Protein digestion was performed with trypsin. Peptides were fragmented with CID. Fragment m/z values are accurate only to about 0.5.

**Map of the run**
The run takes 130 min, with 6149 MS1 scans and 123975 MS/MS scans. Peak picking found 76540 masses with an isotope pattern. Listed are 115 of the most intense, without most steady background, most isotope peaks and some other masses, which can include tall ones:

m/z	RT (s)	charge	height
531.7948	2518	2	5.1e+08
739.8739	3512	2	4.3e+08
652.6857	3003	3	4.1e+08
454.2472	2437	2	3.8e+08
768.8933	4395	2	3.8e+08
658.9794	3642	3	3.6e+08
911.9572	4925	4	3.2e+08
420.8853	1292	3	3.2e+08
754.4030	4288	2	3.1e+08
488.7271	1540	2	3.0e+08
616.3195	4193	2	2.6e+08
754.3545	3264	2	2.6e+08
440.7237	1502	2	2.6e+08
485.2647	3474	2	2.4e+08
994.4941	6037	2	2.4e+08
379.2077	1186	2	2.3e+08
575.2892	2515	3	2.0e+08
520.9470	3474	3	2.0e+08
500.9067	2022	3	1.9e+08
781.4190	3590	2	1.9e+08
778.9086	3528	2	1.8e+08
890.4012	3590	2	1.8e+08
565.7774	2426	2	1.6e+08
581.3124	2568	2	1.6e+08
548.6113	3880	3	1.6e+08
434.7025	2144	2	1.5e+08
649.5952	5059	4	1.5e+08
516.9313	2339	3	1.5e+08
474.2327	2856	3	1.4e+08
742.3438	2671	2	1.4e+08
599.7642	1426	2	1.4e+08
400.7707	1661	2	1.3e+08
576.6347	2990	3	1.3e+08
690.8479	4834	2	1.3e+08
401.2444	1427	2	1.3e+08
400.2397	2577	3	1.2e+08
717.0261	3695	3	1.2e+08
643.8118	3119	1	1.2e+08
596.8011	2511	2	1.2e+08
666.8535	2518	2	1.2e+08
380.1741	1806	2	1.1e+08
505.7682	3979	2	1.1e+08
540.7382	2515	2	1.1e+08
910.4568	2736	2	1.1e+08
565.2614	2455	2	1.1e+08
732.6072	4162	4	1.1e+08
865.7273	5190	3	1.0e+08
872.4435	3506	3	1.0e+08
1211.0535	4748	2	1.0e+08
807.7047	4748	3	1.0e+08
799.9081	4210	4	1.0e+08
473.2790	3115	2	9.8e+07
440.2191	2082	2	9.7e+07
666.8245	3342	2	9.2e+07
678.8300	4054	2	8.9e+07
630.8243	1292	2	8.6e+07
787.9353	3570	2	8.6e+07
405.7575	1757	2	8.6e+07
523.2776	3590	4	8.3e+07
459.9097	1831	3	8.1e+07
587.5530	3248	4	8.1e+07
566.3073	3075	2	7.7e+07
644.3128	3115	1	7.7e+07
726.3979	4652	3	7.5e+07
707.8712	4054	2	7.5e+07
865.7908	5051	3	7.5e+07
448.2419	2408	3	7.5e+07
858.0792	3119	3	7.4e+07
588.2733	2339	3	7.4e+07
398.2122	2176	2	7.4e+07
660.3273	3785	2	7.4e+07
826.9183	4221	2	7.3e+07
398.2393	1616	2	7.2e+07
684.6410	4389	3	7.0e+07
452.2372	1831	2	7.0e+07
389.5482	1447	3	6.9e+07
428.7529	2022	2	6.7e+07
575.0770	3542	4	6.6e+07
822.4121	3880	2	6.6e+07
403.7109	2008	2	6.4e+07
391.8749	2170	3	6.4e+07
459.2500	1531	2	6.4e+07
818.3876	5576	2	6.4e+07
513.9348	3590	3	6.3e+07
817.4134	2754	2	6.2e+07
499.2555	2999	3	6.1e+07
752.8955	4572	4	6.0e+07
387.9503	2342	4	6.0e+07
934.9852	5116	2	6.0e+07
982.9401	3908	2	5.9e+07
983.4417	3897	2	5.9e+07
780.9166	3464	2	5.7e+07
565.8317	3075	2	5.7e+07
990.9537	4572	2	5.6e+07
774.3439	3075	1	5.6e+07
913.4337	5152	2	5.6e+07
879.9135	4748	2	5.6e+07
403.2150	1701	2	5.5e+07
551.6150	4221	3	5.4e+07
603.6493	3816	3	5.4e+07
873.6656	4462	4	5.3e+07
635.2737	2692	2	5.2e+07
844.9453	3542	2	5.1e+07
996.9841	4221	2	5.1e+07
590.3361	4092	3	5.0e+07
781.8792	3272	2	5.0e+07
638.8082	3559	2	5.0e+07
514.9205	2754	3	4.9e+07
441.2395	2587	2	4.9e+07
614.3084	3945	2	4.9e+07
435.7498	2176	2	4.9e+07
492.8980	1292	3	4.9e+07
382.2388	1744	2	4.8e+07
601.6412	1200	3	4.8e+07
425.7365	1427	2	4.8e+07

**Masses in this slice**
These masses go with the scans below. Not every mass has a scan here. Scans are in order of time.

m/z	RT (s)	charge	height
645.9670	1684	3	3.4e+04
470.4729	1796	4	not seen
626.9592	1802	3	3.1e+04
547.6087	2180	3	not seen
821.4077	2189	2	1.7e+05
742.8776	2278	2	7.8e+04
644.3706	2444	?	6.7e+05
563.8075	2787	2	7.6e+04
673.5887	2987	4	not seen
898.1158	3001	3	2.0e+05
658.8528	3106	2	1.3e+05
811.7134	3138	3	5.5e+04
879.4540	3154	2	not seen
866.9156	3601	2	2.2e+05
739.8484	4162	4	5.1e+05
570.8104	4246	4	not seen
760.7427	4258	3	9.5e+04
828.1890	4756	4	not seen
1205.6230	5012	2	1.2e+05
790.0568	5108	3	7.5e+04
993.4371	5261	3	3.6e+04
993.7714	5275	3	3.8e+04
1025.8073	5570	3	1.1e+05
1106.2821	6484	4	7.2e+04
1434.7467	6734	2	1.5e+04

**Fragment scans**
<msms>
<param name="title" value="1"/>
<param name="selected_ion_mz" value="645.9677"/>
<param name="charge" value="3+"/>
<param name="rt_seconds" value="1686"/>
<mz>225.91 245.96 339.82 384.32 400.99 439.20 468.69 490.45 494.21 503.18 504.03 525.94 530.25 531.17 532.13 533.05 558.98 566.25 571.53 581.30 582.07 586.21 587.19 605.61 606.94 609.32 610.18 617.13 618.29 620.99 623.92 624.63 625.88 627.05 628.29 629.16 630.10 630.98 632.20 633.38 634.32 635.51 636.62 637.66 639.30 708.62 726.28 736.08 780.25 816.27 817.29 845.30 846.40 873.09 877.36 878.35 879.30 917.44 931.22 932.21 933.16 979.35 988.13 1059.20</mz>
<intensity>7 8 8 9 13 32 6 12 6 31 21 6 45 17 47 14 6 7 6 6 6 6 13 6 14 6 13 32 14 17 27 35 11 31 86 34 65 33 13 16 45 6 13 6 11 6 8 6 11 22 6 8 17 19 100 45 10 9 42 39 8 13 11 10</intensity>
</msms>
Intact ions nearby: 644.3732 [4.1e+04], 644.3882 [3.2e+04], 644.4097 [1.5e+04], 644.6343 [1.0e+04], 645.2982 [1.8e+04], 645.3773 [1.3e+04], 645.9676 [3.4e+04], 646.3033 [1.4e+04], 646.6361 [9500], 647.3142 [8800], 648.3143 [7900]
Matched peaks:
245.96 y2
617.13 y5
780.25 y6
877.36 y7
439.20 y7(2+)
503.18 y8(2+)
400.99 b3
816.27 b7
931.22 b8
1059.20 b9
530.25 b9(2+)
494.21 y8-18(2+)
587.19 y10-18(2+)
630.10 b5-18
618.29 y5 iso1
630.98 b5-18 iso1
817.29 b7 iso1
878.35 y7 iso1
What it could be: {"REDC(cam)SPADKPYIEEAR": "near certain"}

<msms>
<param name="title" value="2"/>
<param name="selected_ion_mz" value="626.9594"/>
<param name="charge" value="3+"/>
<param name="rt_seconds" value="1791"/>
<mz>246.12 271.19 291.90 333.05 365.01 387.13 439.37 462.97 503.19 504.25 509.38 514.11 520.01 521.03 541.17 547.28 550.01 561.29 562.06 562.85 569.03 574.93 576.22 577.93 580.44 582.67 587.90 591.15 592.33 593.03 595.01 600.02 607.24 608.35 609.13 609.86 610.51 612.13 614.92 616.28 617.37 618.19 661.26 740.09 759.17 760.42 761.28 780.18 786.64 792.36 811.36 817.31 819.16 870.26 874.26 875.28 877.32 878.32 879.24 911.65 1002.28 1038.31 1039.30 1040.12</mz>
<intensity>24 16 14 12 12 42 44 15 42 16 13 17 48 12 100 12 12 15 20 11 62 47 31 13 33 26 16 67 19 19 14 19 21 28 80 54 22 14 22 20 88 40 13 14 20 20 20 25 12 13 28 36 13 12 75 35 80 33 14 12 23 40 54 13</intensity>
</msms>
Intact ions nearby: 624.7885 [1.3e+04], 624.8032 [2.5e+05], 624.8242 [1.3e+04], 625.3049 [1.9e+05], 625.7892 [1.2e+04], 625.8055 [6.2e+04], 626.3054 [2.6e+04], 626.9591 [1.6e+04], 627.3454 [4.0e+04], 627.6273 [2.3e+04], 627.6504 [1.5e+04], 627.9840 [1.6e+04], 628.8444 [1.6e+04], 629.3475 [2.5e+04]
Relative to scan 1, the neutral mass is about 57.02 Da lighter. Recurring here: scan 1's y2, y5, y6, y7, y7(2+) and y8(2+). Shifted by that mass: that scan's b7 to 759.17, b8 to 874.26, b9 to 1002.28.
Matched peaks:
246.12 y2
617.37 y5
780.18 y6
877.32 y7
439.37 y7(2+)
503.19 y8(2+)
740.09 y13(2+)
574.93 y15(3+)
591.15 b5
759.17 b7
874.26 b8
1002.28 b9
817.31 b14(2+)
592.33 b5 iso1
618.19 y5 iso1
875.28 b8 iso1
878.32 y7 iso1
What it could be: {"REDCSPADKPYIEEAR": "near certain"}

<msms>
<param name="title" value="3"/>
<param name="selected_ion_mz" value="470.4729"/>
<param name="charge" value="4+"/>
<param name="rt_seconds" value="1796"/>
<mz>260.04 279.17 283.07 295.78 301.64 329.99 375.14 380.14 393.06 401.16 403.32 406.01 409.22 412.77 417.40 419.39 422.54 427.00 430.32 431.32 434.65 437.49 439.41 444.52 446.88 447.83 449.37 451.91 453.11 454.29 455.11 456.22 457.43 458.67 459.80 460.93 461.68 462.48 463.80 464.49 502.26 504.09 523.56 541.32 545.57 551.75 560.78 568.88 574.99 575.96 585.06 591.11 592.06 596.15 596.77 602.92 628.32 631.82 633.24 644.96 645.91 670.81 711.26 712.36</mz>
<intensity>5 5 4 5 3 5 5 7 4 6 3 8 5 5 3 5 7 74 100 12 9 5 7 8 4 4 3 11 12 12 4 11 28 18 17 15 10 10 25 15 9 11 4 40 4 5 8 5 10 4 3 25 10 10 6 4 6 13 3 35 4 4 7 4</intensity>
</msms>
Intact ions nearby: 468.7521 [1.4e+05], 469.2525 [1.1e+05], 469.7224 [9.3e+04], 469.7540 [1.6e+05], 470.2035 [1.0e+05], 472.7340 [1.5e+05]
Matched peaks:
375.14 y3
596.15 y10(2+)
644.96 y11(2+)
430.32 y11(3+)
574.99 y15(3+)
401.16 b3
591.11 b5
631.82 b11(2+)
541.32 b10-18(2+)
504.09 y4 or b4
592.06 b5 iso1
What it could be: {"REDCSPADKPYIEEAR": "near certain"}

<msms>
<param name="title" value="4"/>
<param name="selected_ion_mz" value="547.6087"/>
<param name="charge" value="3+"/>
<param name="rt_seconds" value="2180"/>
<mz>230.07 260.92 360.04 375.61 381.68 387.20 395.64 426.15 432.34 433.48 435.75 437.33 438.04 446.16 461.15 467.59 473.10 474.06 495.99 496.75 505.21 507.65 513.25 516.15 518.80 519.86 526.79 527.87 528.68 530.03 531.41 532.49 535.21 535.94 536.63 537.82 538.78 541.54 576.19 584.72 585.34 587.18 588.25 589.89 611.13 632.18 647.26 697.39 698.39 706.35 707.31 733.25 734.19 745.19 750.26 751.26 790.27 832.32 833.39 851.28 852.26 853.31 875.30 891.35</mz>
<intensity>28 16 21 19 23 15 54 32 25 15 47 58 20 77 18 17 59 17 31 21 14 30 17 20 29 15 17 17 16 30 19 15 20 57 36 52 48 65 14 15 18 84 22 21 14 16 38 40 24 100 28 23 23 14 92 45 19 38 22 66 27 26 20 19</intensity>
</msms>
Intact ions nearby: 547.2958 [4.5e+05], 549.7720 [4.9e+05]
Matched peaks:
473.10 y4
587.18 y5
750.26 y6
375.61 y6(2+)
851.28 y7
426.15 y7(2+)
507.65 y8(2+)
706.35 y11(2+)
230.07 b2
513.25 b4
790.27 b6
395.64 b6(2+)
891.35 b7
446.16 b7(2+)
584.72 b9(2+)
697.39 b11(2+)
733.25 y6-17
518.80 b8-18(2+)
541.54 prec-18(3+)
474.06 y4 iso1
588.25 y5 iso1
751.26 y6 iso1
852.26 y7 iso1
What it could be: {"TKPWNYTYNPQTK": "near certain"}

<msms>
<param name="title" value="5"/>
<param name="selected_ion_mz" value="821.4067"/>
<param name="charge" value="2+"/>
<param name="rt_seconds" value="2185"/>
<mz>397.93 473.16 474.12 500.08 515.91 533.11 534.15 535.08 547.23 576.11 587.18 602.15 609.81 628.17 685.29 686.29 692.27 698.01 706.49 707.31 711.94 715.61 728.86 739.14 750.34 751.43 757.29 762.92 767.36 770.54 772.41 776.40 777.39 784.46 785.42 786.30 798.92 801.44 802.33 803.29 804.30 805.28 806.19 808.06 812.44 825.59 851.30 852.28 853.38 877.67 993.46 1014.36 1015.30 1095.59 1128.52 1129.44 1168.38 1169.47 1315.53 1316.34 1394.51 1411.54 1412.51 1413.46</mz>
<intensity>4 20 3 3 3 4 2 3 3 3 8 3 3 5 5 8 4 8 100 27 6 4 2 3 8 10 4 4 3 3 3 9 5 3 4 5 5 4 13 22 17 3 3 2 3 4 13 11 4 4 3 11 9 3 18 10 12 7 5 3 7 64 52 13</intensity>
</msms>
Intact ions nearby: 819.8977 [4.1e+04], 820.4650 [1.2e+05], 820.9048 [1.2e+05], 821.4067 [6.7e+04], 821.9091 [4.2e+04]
Matched peaks:
473.16 y4
587.18 y5
750.34 y6
851.30 y7
1014.36 y8
1128.52 y9
1411.54 y11
706.49 y11(2+)
1168.38 b9
1394.51 y11-17
772.41 b6-18
474.12 y4 iso1
1015.30 y8 iso1
1129.44 y9 iso1
1169.47 b9 iso1
1412.51 y11 iso1
What it could be: {"TKPWNYTYNPQTK at M+1": "likely", "TKPWN(deam)YTYNPQTK": "long shot"}

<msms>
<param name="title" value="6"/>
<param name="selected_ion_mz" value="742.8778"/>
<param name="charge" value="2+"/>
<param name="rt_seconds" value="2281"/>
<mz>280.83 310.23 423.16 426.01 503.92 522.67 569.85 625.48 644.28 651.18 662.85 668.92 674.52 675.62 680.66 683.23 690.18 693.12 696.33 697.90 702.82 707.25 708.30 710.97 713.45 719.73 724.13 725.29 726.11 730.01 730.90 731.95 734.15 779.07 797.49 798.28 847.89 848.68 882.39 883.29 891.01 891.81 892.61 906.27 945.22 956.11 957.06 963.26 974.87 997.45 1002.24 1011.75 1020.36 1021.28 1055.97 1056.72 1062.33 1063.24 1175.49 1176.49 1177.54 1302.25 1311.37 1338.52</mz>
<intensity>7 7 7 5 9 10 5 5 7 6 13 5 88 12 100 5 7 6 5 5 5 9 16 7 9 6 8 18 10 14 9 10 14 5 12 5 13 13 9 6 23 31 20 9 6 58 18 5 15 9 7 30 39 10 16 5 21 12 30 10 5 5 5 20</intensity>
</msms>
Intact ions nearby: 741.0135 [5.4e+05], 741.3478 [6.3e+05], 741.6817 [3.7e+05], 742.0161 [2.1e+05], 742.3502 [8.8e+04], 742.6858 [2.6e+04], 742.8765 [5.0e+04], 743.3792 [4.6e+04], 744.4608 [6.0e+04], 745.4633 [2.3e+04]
Matched peaks:
310.23 y2
423.16 y3
696.33 y6
963.26 b8
1062.33 b9
1175.49 b10
1338.52 b11
1311.37 y11-17
945.22 b8-18
1063.24 b9 iso1
1176.49 b10 iso1
What it could be: {"RNQENFSSVLYK": "very likely"}

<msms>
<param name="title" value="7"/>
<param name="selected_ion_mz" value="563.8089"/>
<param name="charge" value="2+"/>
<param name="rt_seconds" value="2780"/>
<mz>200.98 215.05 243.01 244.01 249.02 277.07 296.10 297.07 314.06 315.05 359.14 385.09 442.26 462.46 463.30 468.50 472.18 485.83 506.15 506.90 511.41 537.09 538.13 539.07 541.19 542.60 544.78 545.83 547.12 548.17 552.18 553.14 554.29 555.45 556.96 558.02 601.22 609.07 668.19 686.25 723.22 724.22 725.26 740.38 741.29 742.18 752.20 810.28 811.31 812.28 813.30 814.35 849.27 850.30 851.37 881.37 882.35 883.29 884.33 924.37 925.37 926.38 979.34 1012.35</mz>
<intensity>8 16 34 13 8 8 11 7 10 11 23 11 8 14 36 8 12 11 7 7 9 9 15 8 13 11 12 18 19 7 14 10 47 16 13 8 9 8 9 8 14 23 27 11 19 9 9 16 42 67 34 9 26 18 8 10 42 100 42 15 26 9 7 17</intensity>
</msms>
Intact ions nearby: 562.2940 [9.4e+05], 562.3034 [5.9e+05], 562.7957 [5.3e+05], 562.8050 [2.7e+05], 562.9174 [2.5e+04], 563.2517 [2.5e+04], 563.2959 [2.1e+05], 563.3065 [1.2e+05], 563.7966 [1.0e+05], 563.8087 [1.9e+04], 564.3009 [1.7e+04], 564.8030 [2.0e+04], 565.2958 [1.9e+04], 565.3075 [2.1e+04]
Matched peaks: none
What it could be: none found

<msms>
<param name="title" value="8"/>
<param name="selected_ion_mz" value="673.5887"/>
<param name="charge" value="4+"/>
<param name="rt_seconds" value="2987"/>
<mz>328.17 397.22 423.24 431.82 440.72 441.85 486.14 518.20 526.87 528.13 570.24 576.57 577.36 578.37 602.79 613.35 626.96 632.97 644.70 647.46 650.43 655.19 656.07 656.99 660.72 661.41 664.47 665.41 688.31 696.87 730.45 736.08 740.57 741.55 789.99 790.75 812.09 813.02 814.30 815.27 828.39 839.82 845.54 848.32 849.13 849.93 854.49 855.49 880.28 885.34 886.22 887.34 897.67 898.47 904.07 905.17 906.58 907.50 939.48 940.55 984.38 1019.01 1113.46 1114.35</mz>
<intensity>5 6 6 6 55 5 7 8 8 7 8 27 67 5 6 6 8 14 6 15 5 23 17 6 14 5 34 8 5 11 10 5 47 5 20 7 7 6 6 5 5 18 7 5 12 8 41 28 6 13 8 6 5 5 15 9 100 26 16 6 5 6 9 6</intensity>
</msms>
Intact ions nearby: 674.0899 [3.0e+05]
Matched peaks:
518.20 y4
655.19 y5
880.28 y7
440.72 y7(2+)
632.97 y10(2+)
696.87 y11(2+)
740.57 y12(2+)
789.99 y13(2+)
526.87 y13(3+)
854.49 y14(2+)
570.24 y14(3+)
904.07 y15(2+)
939.48 y16(2+)
626.96 y16(3+)
486.14 b4
814.30 b7
885.34 b8
984.38 b9
1113.46 b10
849.13 b15(2+)
906.58 b16(2+)
1019.01 b18(2+)
839.82 b15-18(2+) or b22(3+)
886.22 b8 iso1
1114.35 b10 iso1
What it could be: {"KEIDQEAAVEVSQLRDPQHDLDR": "near certain"}

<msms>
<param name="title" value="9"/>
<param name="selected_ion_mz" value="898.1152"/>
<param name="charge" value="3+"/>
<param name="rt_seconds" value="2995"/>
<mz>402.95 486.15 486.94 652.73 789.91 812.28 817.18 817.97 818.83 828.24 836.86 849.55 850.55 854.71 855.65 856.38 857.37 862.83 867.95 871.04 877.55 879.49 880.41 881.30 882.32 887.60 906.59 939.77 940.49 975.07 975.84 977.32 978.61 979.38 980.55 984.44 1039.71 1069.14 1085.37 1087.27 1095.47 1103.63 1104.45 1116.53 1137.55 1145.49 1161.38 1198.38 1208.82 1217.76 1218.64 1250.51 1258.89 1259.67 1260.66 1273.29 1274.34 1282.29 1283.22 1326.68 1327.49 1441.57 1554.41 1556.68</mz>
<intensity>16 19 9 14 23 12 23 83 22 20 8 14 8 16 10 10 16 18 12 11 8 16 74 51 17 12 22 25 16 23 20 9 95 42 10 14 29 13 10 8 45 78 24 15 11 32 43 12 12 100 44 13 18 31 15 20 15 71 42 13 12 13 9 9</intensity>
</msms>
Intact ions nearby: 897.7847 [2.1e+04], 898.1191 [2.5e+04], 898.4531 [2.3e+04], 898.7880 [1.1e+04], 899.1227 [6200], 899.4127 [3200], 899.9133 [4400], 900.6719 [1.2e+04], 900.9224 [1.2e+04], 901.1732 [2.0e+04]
Matched peaks:
880.41 y7
789.91 y13(2+)
854.71 y14(2+)
939.77 y16(2+)
975.07 y17(2+)
1039.71 y18(2+)
1103.63 y19(2+)
1161.38 y20(2+)
1217.76 y21(2+)
812.28 y21(3+)
1282.29 y22(2+)
486.15 b4
984.44 b9
906.59 b16(2+)
1145.49 b20(2+)
1273.29 y22-18(2+)
1095.47 b10-18
881.30 y7 iso1
What it could be: {"KEIDQEAAVEVSQLRDPQHDLDR at M+1": "very likely"}

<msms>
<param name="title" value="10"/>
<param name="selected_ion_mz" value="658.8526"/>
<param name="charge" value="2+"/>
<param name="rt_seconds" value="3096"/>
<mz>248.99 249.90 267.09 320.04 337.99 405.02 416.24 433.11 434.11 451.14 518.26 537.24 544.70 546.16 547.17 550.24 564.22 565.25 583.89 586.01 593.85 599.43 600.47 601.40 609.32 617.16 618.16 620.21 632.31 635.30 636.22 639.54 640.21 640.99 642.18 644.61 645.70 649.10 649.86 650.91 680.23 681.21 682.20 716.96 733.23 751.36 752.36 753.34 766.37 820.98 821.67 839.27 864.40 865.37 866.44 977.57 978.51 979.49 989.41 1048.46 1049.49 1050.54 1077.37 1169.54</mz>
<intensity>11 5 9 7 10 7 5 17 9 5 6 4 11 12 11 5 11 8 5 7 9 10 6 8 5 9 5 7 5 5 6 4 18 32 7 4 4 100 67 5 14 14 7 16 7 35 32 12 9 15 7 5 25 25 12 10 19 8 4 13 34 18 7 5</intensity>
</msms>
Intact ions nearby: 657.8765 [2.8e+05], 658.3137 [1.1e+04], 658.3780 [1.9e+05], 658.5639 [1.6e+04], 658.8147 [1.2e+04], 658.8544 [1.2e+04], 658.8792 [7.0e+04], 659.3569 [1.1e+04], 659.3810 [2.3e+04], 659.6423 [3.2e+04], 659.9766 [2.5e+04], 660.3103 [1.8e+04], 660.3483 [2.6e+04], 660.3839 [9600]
Matched peaks:
620.21 y5
989.41 y9
544.70 y10(2+)
609.32 y11(2+)
680.23 b7-17
839.27 b8-18
What it could be: {"VEVGQALC(cam)LTAR": "very likely"}

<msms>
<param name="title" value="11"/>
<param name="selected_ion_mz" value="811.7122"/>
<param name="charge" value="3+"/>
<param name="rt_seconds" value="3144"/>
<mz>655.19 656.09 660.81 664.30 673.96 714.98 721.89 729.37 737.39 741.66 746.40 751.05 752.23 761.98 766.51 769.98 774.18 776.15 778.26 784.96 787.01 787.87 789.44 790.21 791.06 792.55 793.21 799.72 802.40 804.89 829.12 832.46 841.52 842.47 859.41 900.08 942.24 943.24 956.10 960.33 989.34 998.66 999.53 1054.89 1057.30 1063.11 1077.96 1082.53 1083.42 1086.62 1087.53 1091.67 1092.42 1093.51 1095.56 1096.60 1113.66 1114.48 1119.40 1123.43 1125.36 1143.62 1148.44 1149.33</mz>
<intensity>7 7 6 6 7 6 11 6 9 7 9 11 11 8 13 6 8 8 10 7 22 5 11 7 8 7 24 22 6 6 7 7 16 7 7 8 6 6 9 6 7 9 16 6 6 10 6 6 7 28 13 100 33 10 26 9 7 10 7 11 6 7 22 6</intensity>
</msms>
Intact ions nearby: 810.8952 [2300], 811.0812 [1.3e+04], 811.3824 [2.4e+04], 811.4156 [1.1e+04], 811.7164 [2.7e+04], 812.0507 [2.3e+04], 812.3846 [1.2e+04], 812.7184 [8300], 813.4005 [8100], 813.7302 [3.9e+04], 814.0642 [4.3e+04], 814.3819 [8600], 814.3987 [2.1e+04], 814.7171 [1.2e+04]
Matched peaks:
960.33 y7
1123.43 y8
841.52 y13(2+)
1063.11 y17(2+)
1091.67 y18(2+)
1148.44 y19(2+)
1086.62 b18(2+)
What it could be: {"HLGQSLDC(cam)NANVYMRPWENK at M+1": "very likely"}

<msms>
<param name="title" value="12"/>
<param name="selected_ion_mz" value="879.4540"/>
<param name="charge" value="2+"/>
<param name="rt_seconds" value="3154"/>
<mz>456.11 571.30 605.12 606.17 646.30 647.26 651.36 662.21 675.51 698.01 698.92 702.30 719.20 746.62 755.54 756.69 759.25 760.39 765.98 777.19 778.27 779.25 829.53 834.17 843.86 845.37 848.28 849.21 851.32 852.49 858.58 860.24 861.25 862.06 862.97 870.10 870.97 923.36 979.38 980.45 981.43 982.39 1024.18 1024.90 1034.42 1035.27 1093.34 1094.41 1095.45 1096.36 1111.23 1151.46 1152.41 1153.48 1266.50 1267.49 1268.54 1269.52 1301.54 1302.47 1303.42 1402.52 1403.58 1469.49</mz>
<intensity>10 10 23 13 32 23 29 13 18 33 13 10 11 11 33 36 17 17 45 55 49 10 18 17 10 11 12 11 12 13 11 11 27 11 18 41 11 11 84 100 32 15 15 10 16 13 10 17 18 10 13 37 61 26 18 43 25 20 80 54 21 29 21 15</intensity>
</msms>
Matched peaks:
719.20 y6
698.01 y13(2+)
605.12 b6
662.21 b7
777.19 b8
1152.41 b11
1469.49 b14
848.28 y7-18
759.25 b8-18
870.10 prec-18(2+)
What it could be: {"LLHALGGDDFLGM(ox)LNR": "near certain"}

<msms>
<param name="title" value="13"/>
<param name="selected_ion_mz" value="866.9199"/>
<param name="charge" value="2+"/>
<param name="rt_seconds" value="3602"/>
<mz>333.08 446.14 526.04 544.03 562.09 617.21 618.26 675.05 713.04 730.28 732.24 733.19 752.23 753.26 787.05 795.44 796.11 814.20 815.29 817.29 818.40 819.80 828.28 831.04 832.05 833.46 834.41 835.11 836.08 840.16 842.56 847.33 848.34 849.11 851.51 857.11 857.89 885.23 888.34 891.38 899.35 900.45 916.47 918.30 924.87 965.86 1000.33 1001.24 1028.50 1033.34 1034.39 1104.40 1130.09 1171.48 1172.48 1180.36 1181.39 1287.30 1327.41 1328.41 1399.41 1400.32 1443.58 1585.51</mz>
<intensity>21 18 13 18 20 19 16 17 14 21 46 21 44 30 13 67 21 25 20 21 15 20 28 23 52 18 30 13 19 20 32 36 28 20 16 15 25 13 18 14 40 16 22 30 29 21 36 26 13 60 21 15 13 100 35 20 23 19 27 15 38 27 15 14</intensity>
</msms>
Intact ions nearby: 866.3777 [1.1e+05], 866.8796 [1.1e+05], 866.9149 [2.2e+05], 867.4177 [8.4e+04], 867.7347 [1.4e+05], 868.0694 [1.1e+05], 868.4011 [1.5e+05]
Matched peaks:
617.21 y5
1171.48 y11
562.09 b7
916.47 b11
544.03 b7-18
333.08 a4
730.28 y6 or y15(2+)
817.29 y7 or a10
888.34 y8 or a11
857.89 prec-18(2+)
1172.48 y11 iso1
What it could be: {"SGESGGSPGEASILDELK": "very likely"}

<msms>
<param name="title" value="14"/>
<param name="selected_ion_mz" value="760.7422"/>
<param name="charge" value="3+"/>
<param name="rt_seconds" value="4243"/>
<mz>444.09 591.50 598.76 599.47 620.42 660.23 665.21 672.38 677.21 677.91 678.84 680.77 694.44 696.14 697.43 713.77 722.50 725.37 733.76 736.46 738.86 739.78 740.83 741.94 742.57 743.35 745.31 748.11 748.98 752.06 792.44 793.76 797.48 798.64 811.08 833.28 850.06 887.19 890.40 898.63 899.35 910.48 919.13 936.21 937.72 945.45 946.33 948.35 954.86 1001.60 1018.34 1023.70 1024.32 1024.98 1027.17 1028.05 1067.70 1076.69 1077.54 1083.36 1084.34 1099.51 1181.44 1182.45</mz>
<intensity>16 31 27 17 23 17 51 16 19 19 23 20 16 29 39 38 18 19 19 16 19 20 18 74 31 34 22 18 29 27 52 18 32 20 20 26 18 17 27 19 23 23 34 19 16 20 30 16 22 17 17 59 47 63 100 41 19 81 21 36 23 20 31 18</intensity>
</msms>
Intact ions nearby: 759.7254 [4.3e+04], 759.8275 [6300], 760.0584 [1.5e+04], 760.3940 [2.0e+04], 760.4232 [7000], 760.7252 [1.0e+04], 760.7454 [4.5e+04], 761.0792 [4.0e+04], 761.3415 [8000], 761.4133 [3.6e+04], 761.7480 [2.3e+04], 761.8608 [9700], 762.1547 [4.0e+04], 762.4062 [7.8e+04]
Matched peaks:
660.23 y5
890.40 y7
1181.44 y9
591.50 y9(2+)
697.43 y11(2+)
919.13 y15(2+)
1027.17 y17(2+)
1076.69 y18(2+)
1099.51 b10
696.14 b12(2+)
811.08 b14(2+)
444.09 b4 or b8(2+)
1067.70 b18(2+) or y18-18(2+)
1182.45 y9 iso1
What it could be: {"KVTDQISDIVYKDDLTWLK": "near certain"}

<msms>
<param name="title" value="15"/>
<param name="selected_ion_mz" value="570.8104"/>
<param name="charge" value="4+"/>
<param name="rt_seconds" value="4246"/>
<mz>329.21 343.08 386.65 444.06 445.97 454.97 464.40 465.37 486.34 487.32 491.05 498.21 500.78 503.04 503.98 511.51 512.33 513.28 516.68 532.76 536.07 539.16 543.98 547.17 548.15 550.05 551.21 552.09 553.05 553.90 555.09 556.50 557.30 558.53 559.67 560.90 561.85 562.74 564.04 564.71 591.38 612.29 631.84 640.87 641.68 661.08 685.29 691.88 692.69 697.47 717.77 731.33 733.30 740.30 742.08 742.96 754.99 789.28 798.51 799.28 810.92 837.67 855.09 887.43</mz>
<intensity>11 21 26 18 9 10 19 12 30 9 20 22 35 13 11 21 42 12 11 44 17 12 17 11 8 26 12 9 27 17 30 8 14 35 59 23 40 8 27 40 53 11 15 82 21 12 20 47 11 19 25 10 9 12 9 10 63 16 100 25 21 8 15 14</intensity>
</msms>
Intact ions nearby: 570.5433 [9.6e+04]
The same neutral mass as scan 14, in a different charge state and at about the same time. The peaks in common include scan 14's b14(2+), y9(2+) and y11(2+).
Matched peaks:
547.17 y4
591.38 y9(2+)
640.87 y10(2+)
697.47 y11(2+)
754.99 y12(2+)
798.51 y13(2+)
532.76 y13(3+)
855.09 y14(2+)
329.21 b3
887.43 b8
500.78 b9(2+)
810.92 b14(2+)
631.84 b11(2+) or y10-18(2+)
685.29 b6 or y17(3+)
What it could be: {"KVTDQISDIVYKDDLTWLK": "near certain"}

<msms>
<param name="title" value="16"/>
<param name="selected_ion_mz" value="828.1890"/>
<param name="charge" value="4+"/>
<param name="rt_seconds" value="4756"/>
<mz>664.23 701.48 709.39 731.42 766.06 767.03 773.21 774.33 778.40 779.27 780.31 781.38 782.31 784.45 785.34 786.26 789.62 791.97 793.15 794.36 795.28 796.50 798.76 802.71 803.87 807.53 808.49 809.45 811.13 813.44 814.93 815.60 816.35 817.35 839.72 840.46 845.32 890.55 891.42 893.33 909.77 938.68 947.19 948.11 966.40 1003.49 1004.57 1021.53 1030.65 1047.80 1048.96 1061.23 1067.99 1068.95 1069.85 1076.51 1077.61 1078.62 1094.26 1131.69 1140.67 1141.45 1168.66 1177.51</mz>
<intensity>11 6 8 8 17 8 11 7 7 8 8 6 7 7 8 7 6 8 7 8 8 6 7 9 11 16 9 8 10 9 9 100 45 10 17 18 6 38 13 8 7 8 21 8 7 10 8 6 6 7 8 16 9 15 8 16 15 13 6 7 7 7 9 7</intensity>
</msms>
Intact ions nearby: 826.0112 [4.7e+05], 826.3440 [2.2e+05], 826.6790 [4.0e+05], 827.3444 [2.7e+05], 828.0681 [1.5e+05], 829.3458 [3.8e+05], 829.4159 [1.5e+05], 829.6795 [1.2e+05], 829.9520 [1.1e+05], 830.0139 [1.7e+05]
Matched peaks:
840.46 y15(2+)
890.55 y16(2+)
947.19 y17(2+)
1061.23 y19(2+)
766.06 b13(2+)
816.35 b14(2+)
807.53 b14-18(2+)
1003.49 y18(2+) or y26-18(3+)
What it could be: {"GNLEQVKEYQDLLTPLLHQTTEGYPVVPK": "very likely"}

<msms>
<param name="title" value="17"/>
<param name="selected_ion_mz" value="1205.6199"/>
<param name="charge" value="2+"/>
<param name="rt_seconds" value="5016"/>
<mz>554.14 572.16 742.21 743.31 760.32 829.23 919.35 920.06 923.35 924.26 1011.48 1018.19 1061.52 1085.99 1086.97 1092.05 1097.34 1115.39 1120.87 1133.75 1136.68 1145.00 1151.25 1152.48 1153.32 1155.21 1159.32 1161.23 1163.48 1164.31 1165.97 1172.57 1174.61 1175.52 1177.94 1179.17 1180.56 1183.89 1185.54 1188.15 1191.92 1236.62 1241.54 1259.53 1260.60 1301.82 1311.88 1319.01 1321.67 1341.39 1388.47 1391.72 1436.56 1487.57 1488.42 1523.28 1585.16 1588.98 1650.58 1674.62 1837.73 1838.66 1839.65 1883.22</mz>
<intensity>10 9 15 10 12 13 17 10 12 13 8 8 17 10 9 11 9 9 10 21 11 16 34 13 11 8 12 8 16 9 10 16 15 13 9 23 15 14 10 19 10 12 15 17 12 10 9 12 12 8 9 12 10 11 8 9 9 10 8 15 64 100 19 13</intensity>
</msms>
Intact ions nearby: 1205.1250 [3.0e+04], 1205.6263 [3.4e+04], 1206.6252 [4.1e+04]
Matched peaks:
760.32 y8
923.35 y9
1151.25 y11
1321.67 y13
1436.56 y14
1838.66 y18
920.06 y18(2+)
572.16 b5
1259.53 b12
1388.47 b13
1487.57 b14
1650.58 b15
742.21 y8-18
554.14 b5-18
1241.54 b12-18
1837.73 a18
743.31 y8-18 iso1
1260.60 b12 iso1
1488.42 b14 iso1
1839.65 y18 iso1
What it could be: {"IITMLPSSMN(deam)AVEVYSGAN(deam)GILK": "likely"}

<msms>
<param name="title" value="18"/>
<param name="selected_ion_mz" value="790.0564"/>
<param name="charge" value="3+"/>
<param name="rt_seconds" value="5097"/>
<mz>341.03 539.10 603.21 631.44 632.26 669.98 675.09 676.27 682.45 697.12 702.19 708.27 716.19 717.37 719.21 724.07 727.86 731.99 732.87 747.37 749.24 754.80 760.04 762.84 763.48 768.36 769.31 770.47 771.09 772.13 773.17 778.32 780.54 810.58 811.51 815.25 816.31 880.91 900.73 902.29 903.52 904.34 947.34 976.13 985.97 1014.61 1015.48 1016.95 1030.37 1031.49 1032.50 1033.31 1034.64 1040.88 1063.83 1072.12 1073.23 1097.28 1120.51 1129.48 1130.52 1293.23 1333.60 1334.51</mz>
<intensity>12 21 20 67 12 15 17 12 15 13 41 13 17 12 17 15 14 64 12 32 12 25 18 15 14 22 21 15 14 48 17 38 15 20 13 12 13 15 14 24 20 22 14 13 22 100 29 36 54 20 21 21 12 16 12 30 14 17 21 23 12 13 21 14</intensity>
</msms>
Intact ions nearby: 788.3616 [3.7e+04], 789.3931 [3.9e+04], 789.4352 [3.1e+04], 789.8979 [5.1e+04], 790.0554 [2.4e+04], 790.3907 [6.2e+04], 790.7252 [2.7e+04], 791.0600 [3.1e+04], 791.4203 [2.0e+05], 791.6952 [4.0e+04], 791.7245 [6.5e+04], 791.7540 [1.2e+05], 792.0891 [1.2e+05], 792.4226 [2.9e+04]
Matched peaks:
702.19 y5
815.25 y6
902.29 y7
1030.37 y8
1129.48 y9
697.12 y11(2+)
771.09 y12(2+)
1014.61 y16(2+)
1072.12 y17(2+)
1120.51 y18(2+)
747.37 y18(3+)
341.03 b3
669.98 b11(2+)
1040.88 b17(2+)
1097.28 b18(2+)
731.99 b18(3+)
768.36 b13-18(2+)
947.34 a8
539.10 y4 or b9(2+)
1031.49 y8 iso1
1130.52 y9 iso1
What it could be: {"KPDPMC(cam)VFTYVQSLYNHLR": "near certain"}

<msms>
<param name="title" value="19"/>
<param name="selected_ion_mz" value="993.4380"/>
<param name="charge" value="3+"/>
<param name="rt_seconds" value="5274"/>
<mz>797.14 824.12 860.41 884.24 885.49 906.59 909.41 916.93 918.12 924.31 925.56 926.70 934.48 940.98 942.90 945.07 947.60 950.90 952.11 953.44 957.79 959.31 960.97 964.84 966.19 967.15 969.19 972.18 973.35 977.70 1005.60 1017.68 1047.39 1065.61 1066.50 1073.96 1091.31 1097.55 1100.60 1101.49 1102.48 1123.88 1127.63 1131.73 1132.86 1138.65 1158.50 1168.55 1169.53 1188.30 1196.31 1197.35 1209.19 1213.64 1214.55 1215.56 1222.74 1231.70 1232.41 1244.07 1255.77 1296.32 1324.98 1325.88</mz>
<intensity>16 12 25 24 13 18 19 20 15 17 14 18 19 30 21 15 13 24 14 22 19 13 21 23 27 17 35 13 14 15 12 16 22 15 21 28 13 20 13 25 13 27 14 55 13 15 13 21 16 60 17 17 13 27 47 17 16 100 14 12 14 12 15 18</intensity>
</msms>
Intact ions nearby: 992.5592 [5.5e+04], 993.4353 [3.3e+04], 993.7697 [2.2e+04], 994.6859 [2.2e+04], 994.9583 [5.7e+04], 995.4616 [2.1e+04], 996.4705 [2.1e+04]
Matched peaks:
1073.96 y18(2+)
1131.73 y19(2+)
1188.30 y20(2+)
1231.70 y21(2+)
1296.32 y22(2+)
940.98 y25(3+)
906.59 b18(2+)
1158.50 b22(2+)
1255.77 b24(2+)
What it could be: {"ASGDGESLDEDSEFTLASDFEIGHFFR": "very likely"}

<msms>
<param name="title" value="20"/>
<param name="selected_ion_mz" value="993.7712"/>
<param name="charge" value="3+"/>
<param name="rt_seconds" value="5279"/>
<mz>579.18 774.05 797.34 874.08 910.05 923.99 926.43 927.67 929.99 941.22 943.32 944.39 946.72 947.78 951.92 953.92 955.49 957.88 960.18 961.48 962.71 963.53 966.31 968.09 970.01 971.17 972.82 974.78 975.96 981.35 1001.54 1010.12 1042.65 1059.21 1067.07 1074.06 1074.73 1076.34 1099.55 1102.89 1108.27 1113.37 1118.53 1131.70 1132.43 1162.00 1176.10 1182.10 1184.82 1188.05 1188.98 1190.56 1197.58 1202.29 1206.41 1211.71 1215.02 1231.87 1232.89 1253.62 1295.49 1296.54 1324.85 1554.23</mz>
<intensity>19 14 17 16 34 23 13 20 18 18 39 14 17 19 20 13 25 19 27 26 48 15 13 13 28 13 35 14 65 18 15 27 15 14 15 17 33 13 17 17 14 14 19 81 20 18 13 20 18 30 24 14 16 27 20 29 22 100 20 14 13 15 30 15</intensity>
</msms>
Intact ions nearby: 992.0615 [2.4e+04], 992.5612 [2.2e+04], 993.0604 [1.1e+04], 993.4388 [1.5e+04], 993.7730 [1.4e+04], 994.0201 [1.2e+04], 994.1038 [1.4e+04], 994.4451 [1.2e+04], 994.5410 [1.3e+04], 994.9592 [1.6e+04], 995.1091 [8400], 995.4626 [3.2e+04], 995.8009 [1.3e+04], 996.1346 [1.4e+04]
Matched peaks: none
What it could be: no reliable match

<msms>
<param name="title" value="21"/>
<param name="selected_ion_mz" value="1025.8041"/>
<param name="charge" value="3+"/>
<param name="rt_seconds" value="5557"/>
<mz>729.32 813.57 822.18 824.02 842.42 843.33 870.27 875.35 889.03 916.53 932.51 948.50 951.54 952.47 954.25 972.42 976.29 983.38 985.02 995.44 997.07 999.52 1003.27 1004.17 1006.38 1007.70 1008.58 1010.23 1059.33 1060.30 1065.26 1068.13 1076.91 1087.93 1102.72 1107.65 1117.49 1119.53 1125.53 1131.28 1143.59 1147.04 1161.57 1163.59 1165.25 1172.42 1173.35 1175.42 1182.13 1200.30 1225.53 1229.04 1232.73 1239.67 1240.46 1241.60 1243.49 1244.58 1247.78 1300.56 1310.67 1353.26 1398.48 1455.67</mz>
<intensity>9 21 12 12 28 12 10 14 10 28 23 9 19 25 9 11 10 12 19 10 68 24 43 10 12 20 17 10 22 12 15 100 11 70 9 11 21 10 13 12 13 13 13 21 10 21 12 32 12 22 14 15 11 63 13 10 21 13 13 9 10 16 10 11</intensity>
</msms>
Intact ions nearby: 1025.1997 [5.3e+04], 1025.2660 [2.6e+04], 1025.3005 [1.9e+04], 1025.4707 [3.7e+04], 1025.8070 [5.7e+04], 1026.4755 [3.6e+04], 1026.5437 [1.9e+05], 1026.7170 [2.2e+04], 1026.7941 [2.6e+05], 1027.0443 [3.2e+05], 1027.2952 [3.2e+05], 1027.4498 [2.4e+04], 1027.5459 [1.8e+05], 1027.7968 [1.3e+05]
Matched peaks:
870.27 y7
983.38 y8
1143.59 y9
1200.30 y10
824.02 y14(2+)
916.53 y16(2+)
1165.25 y21(2+)
875.35 b7
1059.33 b9
1172.42 b10
1243.49 b11
1300.56 b12
1225.53 b11-18
1060.30 b9 iso1
1173.35 b10 iso1
1244.58 b11 iso1
What it could be: {"MKEEEVEALLAGQEDSN(deam)GC(cam)INYEAFVK at M+1": "very likely"}

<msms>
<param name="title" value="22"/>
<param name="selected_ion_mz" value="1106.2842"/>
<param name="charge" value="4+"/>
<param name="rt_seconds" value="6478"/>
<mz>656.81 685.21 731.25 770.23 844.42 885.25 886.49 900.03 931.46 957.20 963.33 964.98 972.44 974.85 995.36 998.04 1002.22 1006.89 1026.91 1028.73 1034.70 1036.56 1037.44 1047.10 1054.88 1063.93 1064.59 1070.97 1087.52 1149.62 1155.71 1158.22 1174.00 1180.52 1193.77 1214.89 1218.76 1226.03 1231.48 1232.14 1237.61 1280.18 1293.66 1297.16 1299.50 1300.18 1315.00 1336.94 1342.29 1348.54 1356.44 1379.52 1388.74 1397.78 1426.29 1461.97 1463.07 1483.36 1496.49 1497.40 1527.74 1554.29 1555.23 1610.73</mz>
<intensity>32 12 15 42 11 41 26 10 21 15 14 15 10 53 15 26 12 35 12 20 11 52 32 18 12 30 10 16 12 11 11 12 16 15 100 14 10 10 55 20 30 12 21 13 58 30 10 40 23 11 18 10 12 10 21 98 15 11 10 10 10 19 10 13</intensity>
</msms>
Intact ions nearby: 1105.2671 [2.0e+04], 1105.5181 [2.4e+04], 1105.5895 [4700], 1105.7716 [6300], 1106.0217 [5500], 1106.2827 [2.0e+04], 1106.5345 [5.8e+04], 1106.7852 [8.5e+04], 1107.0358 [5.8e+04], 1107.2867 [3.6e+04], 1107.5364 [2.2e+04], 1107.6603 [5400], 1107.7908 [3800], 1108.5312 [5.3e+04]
Matched peaks:
885.25 y7
1356.44 y12
1348.54 y24(2+)
1461.97 y26(2+)
974.85 y26(3+)
1554.29 y28(2+)
1036.56 y28(3+)
1155.71 y31(3+)
1193.77 y32(3+)
1299.50 y35(3+)
1342.29 y36(3+)
731.25 b7
844.42 b8
1426.29 b39(3+)
1231.48 y22(2+) or y33(3+)
What it could be: {"GLDLQGFLNDLENAPEFSIFVLHACAHNPTGTDPTPEQWK": "very likely"}

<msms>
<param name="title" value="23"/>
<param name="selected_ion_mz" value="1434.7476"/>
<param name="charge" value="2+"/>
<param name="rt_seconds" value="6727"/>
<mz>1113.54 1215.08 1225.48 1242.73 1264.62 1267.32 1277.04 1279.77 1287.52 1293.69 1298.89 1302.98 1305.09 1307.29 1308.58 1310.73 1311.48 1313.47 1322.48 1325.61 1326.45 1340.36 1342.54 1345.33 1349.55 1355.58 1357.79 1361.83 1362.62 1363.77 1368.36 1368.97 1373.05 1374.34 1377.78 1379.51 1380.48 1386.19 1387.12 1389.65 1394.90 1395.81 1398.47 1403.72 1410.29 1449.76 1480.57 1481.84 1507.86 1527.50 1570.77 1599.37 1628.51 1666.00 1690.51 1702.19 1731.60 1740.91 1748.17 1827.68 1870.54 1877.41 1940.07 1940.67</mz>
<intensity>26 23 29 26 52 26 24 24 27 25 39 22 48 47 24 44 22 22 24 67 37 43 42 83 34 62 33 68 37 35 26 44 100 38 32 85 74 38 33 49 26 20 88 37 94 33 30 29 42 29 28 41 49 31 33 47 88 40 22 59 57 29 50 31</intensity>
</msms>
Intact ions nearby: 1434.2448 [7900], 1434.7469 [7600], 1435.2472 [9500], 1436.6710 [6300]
Matched peaks:
1322.48 y11
1379.51 y12
1480.57 y13
1740.91 y15
1377.78 y24(2+)
1380.48 y12 iso1
What it could be: {"LQPNLYVVAELFTGSEELDNIFVTR at M+1": "toss-up", "YC(cam)TFNDDIQGTASVAVAGLLAALRITK": "long shot"}

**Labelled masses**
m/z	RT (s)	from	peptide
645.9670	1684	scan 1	REDC(cam)SPADKPYIEEAR
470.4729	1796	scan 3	REDCSPADKPYIEEAR
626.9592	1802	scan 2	REDCSPADKPYIEEAR
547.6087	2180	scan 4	TKPWNYTYNPQTK
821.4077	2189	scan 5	TKPWNYTYNPQTK at M+1 (uncertain)
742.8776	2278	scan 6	RNQENFSSVLYK
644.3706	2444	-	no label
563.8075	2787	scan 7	no label
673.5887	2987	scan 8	KEIDQEAAVEVSQLRDPQHDLDR
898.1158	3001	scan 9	KEIDQEAAVEVSQLRDPQHDLDR at M+1
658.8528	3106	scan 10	VEVGQALC(cam)LTAR
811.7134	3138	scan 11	HLGQSLDC(cam)NANVYMRPWENK at M+1
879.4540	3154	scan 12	LLHALGGDDFLGM(ox)LNR
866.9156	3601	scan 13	SGESGGSPGEASILDELK
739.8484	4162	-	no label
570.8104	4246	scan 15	KVTDQISDIVYKDDLTWLK
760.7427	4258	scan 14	KVTDQISDIVYKDDLTWLK
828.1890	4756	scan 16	GNLEQVKEYQDLLTPLLHQTTEGYPVVPK
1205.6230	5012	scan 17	IITMLPSSMN(deam)AVEVYSGAN(deam)GILK (uncertain)
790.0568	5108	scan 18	KPDPMC(cam)VFTYVQSLYNHLR
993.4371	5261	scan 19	ASGDGESLDEDSEFTLASDFEIGHFFR
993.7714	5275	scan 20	no label
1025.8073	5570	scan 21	MKEEEVEALLAGQEDSN(deam)GC(cam)INYEAFVK at M+1
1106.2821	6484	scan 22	GLDLQGFLNDLENAPEFSIFVLHACAHNPTGTDPTPEQWK
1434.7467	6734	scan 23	LQPNLYVVAELFTGSEELDNIFVTR at M+1 (only a guess)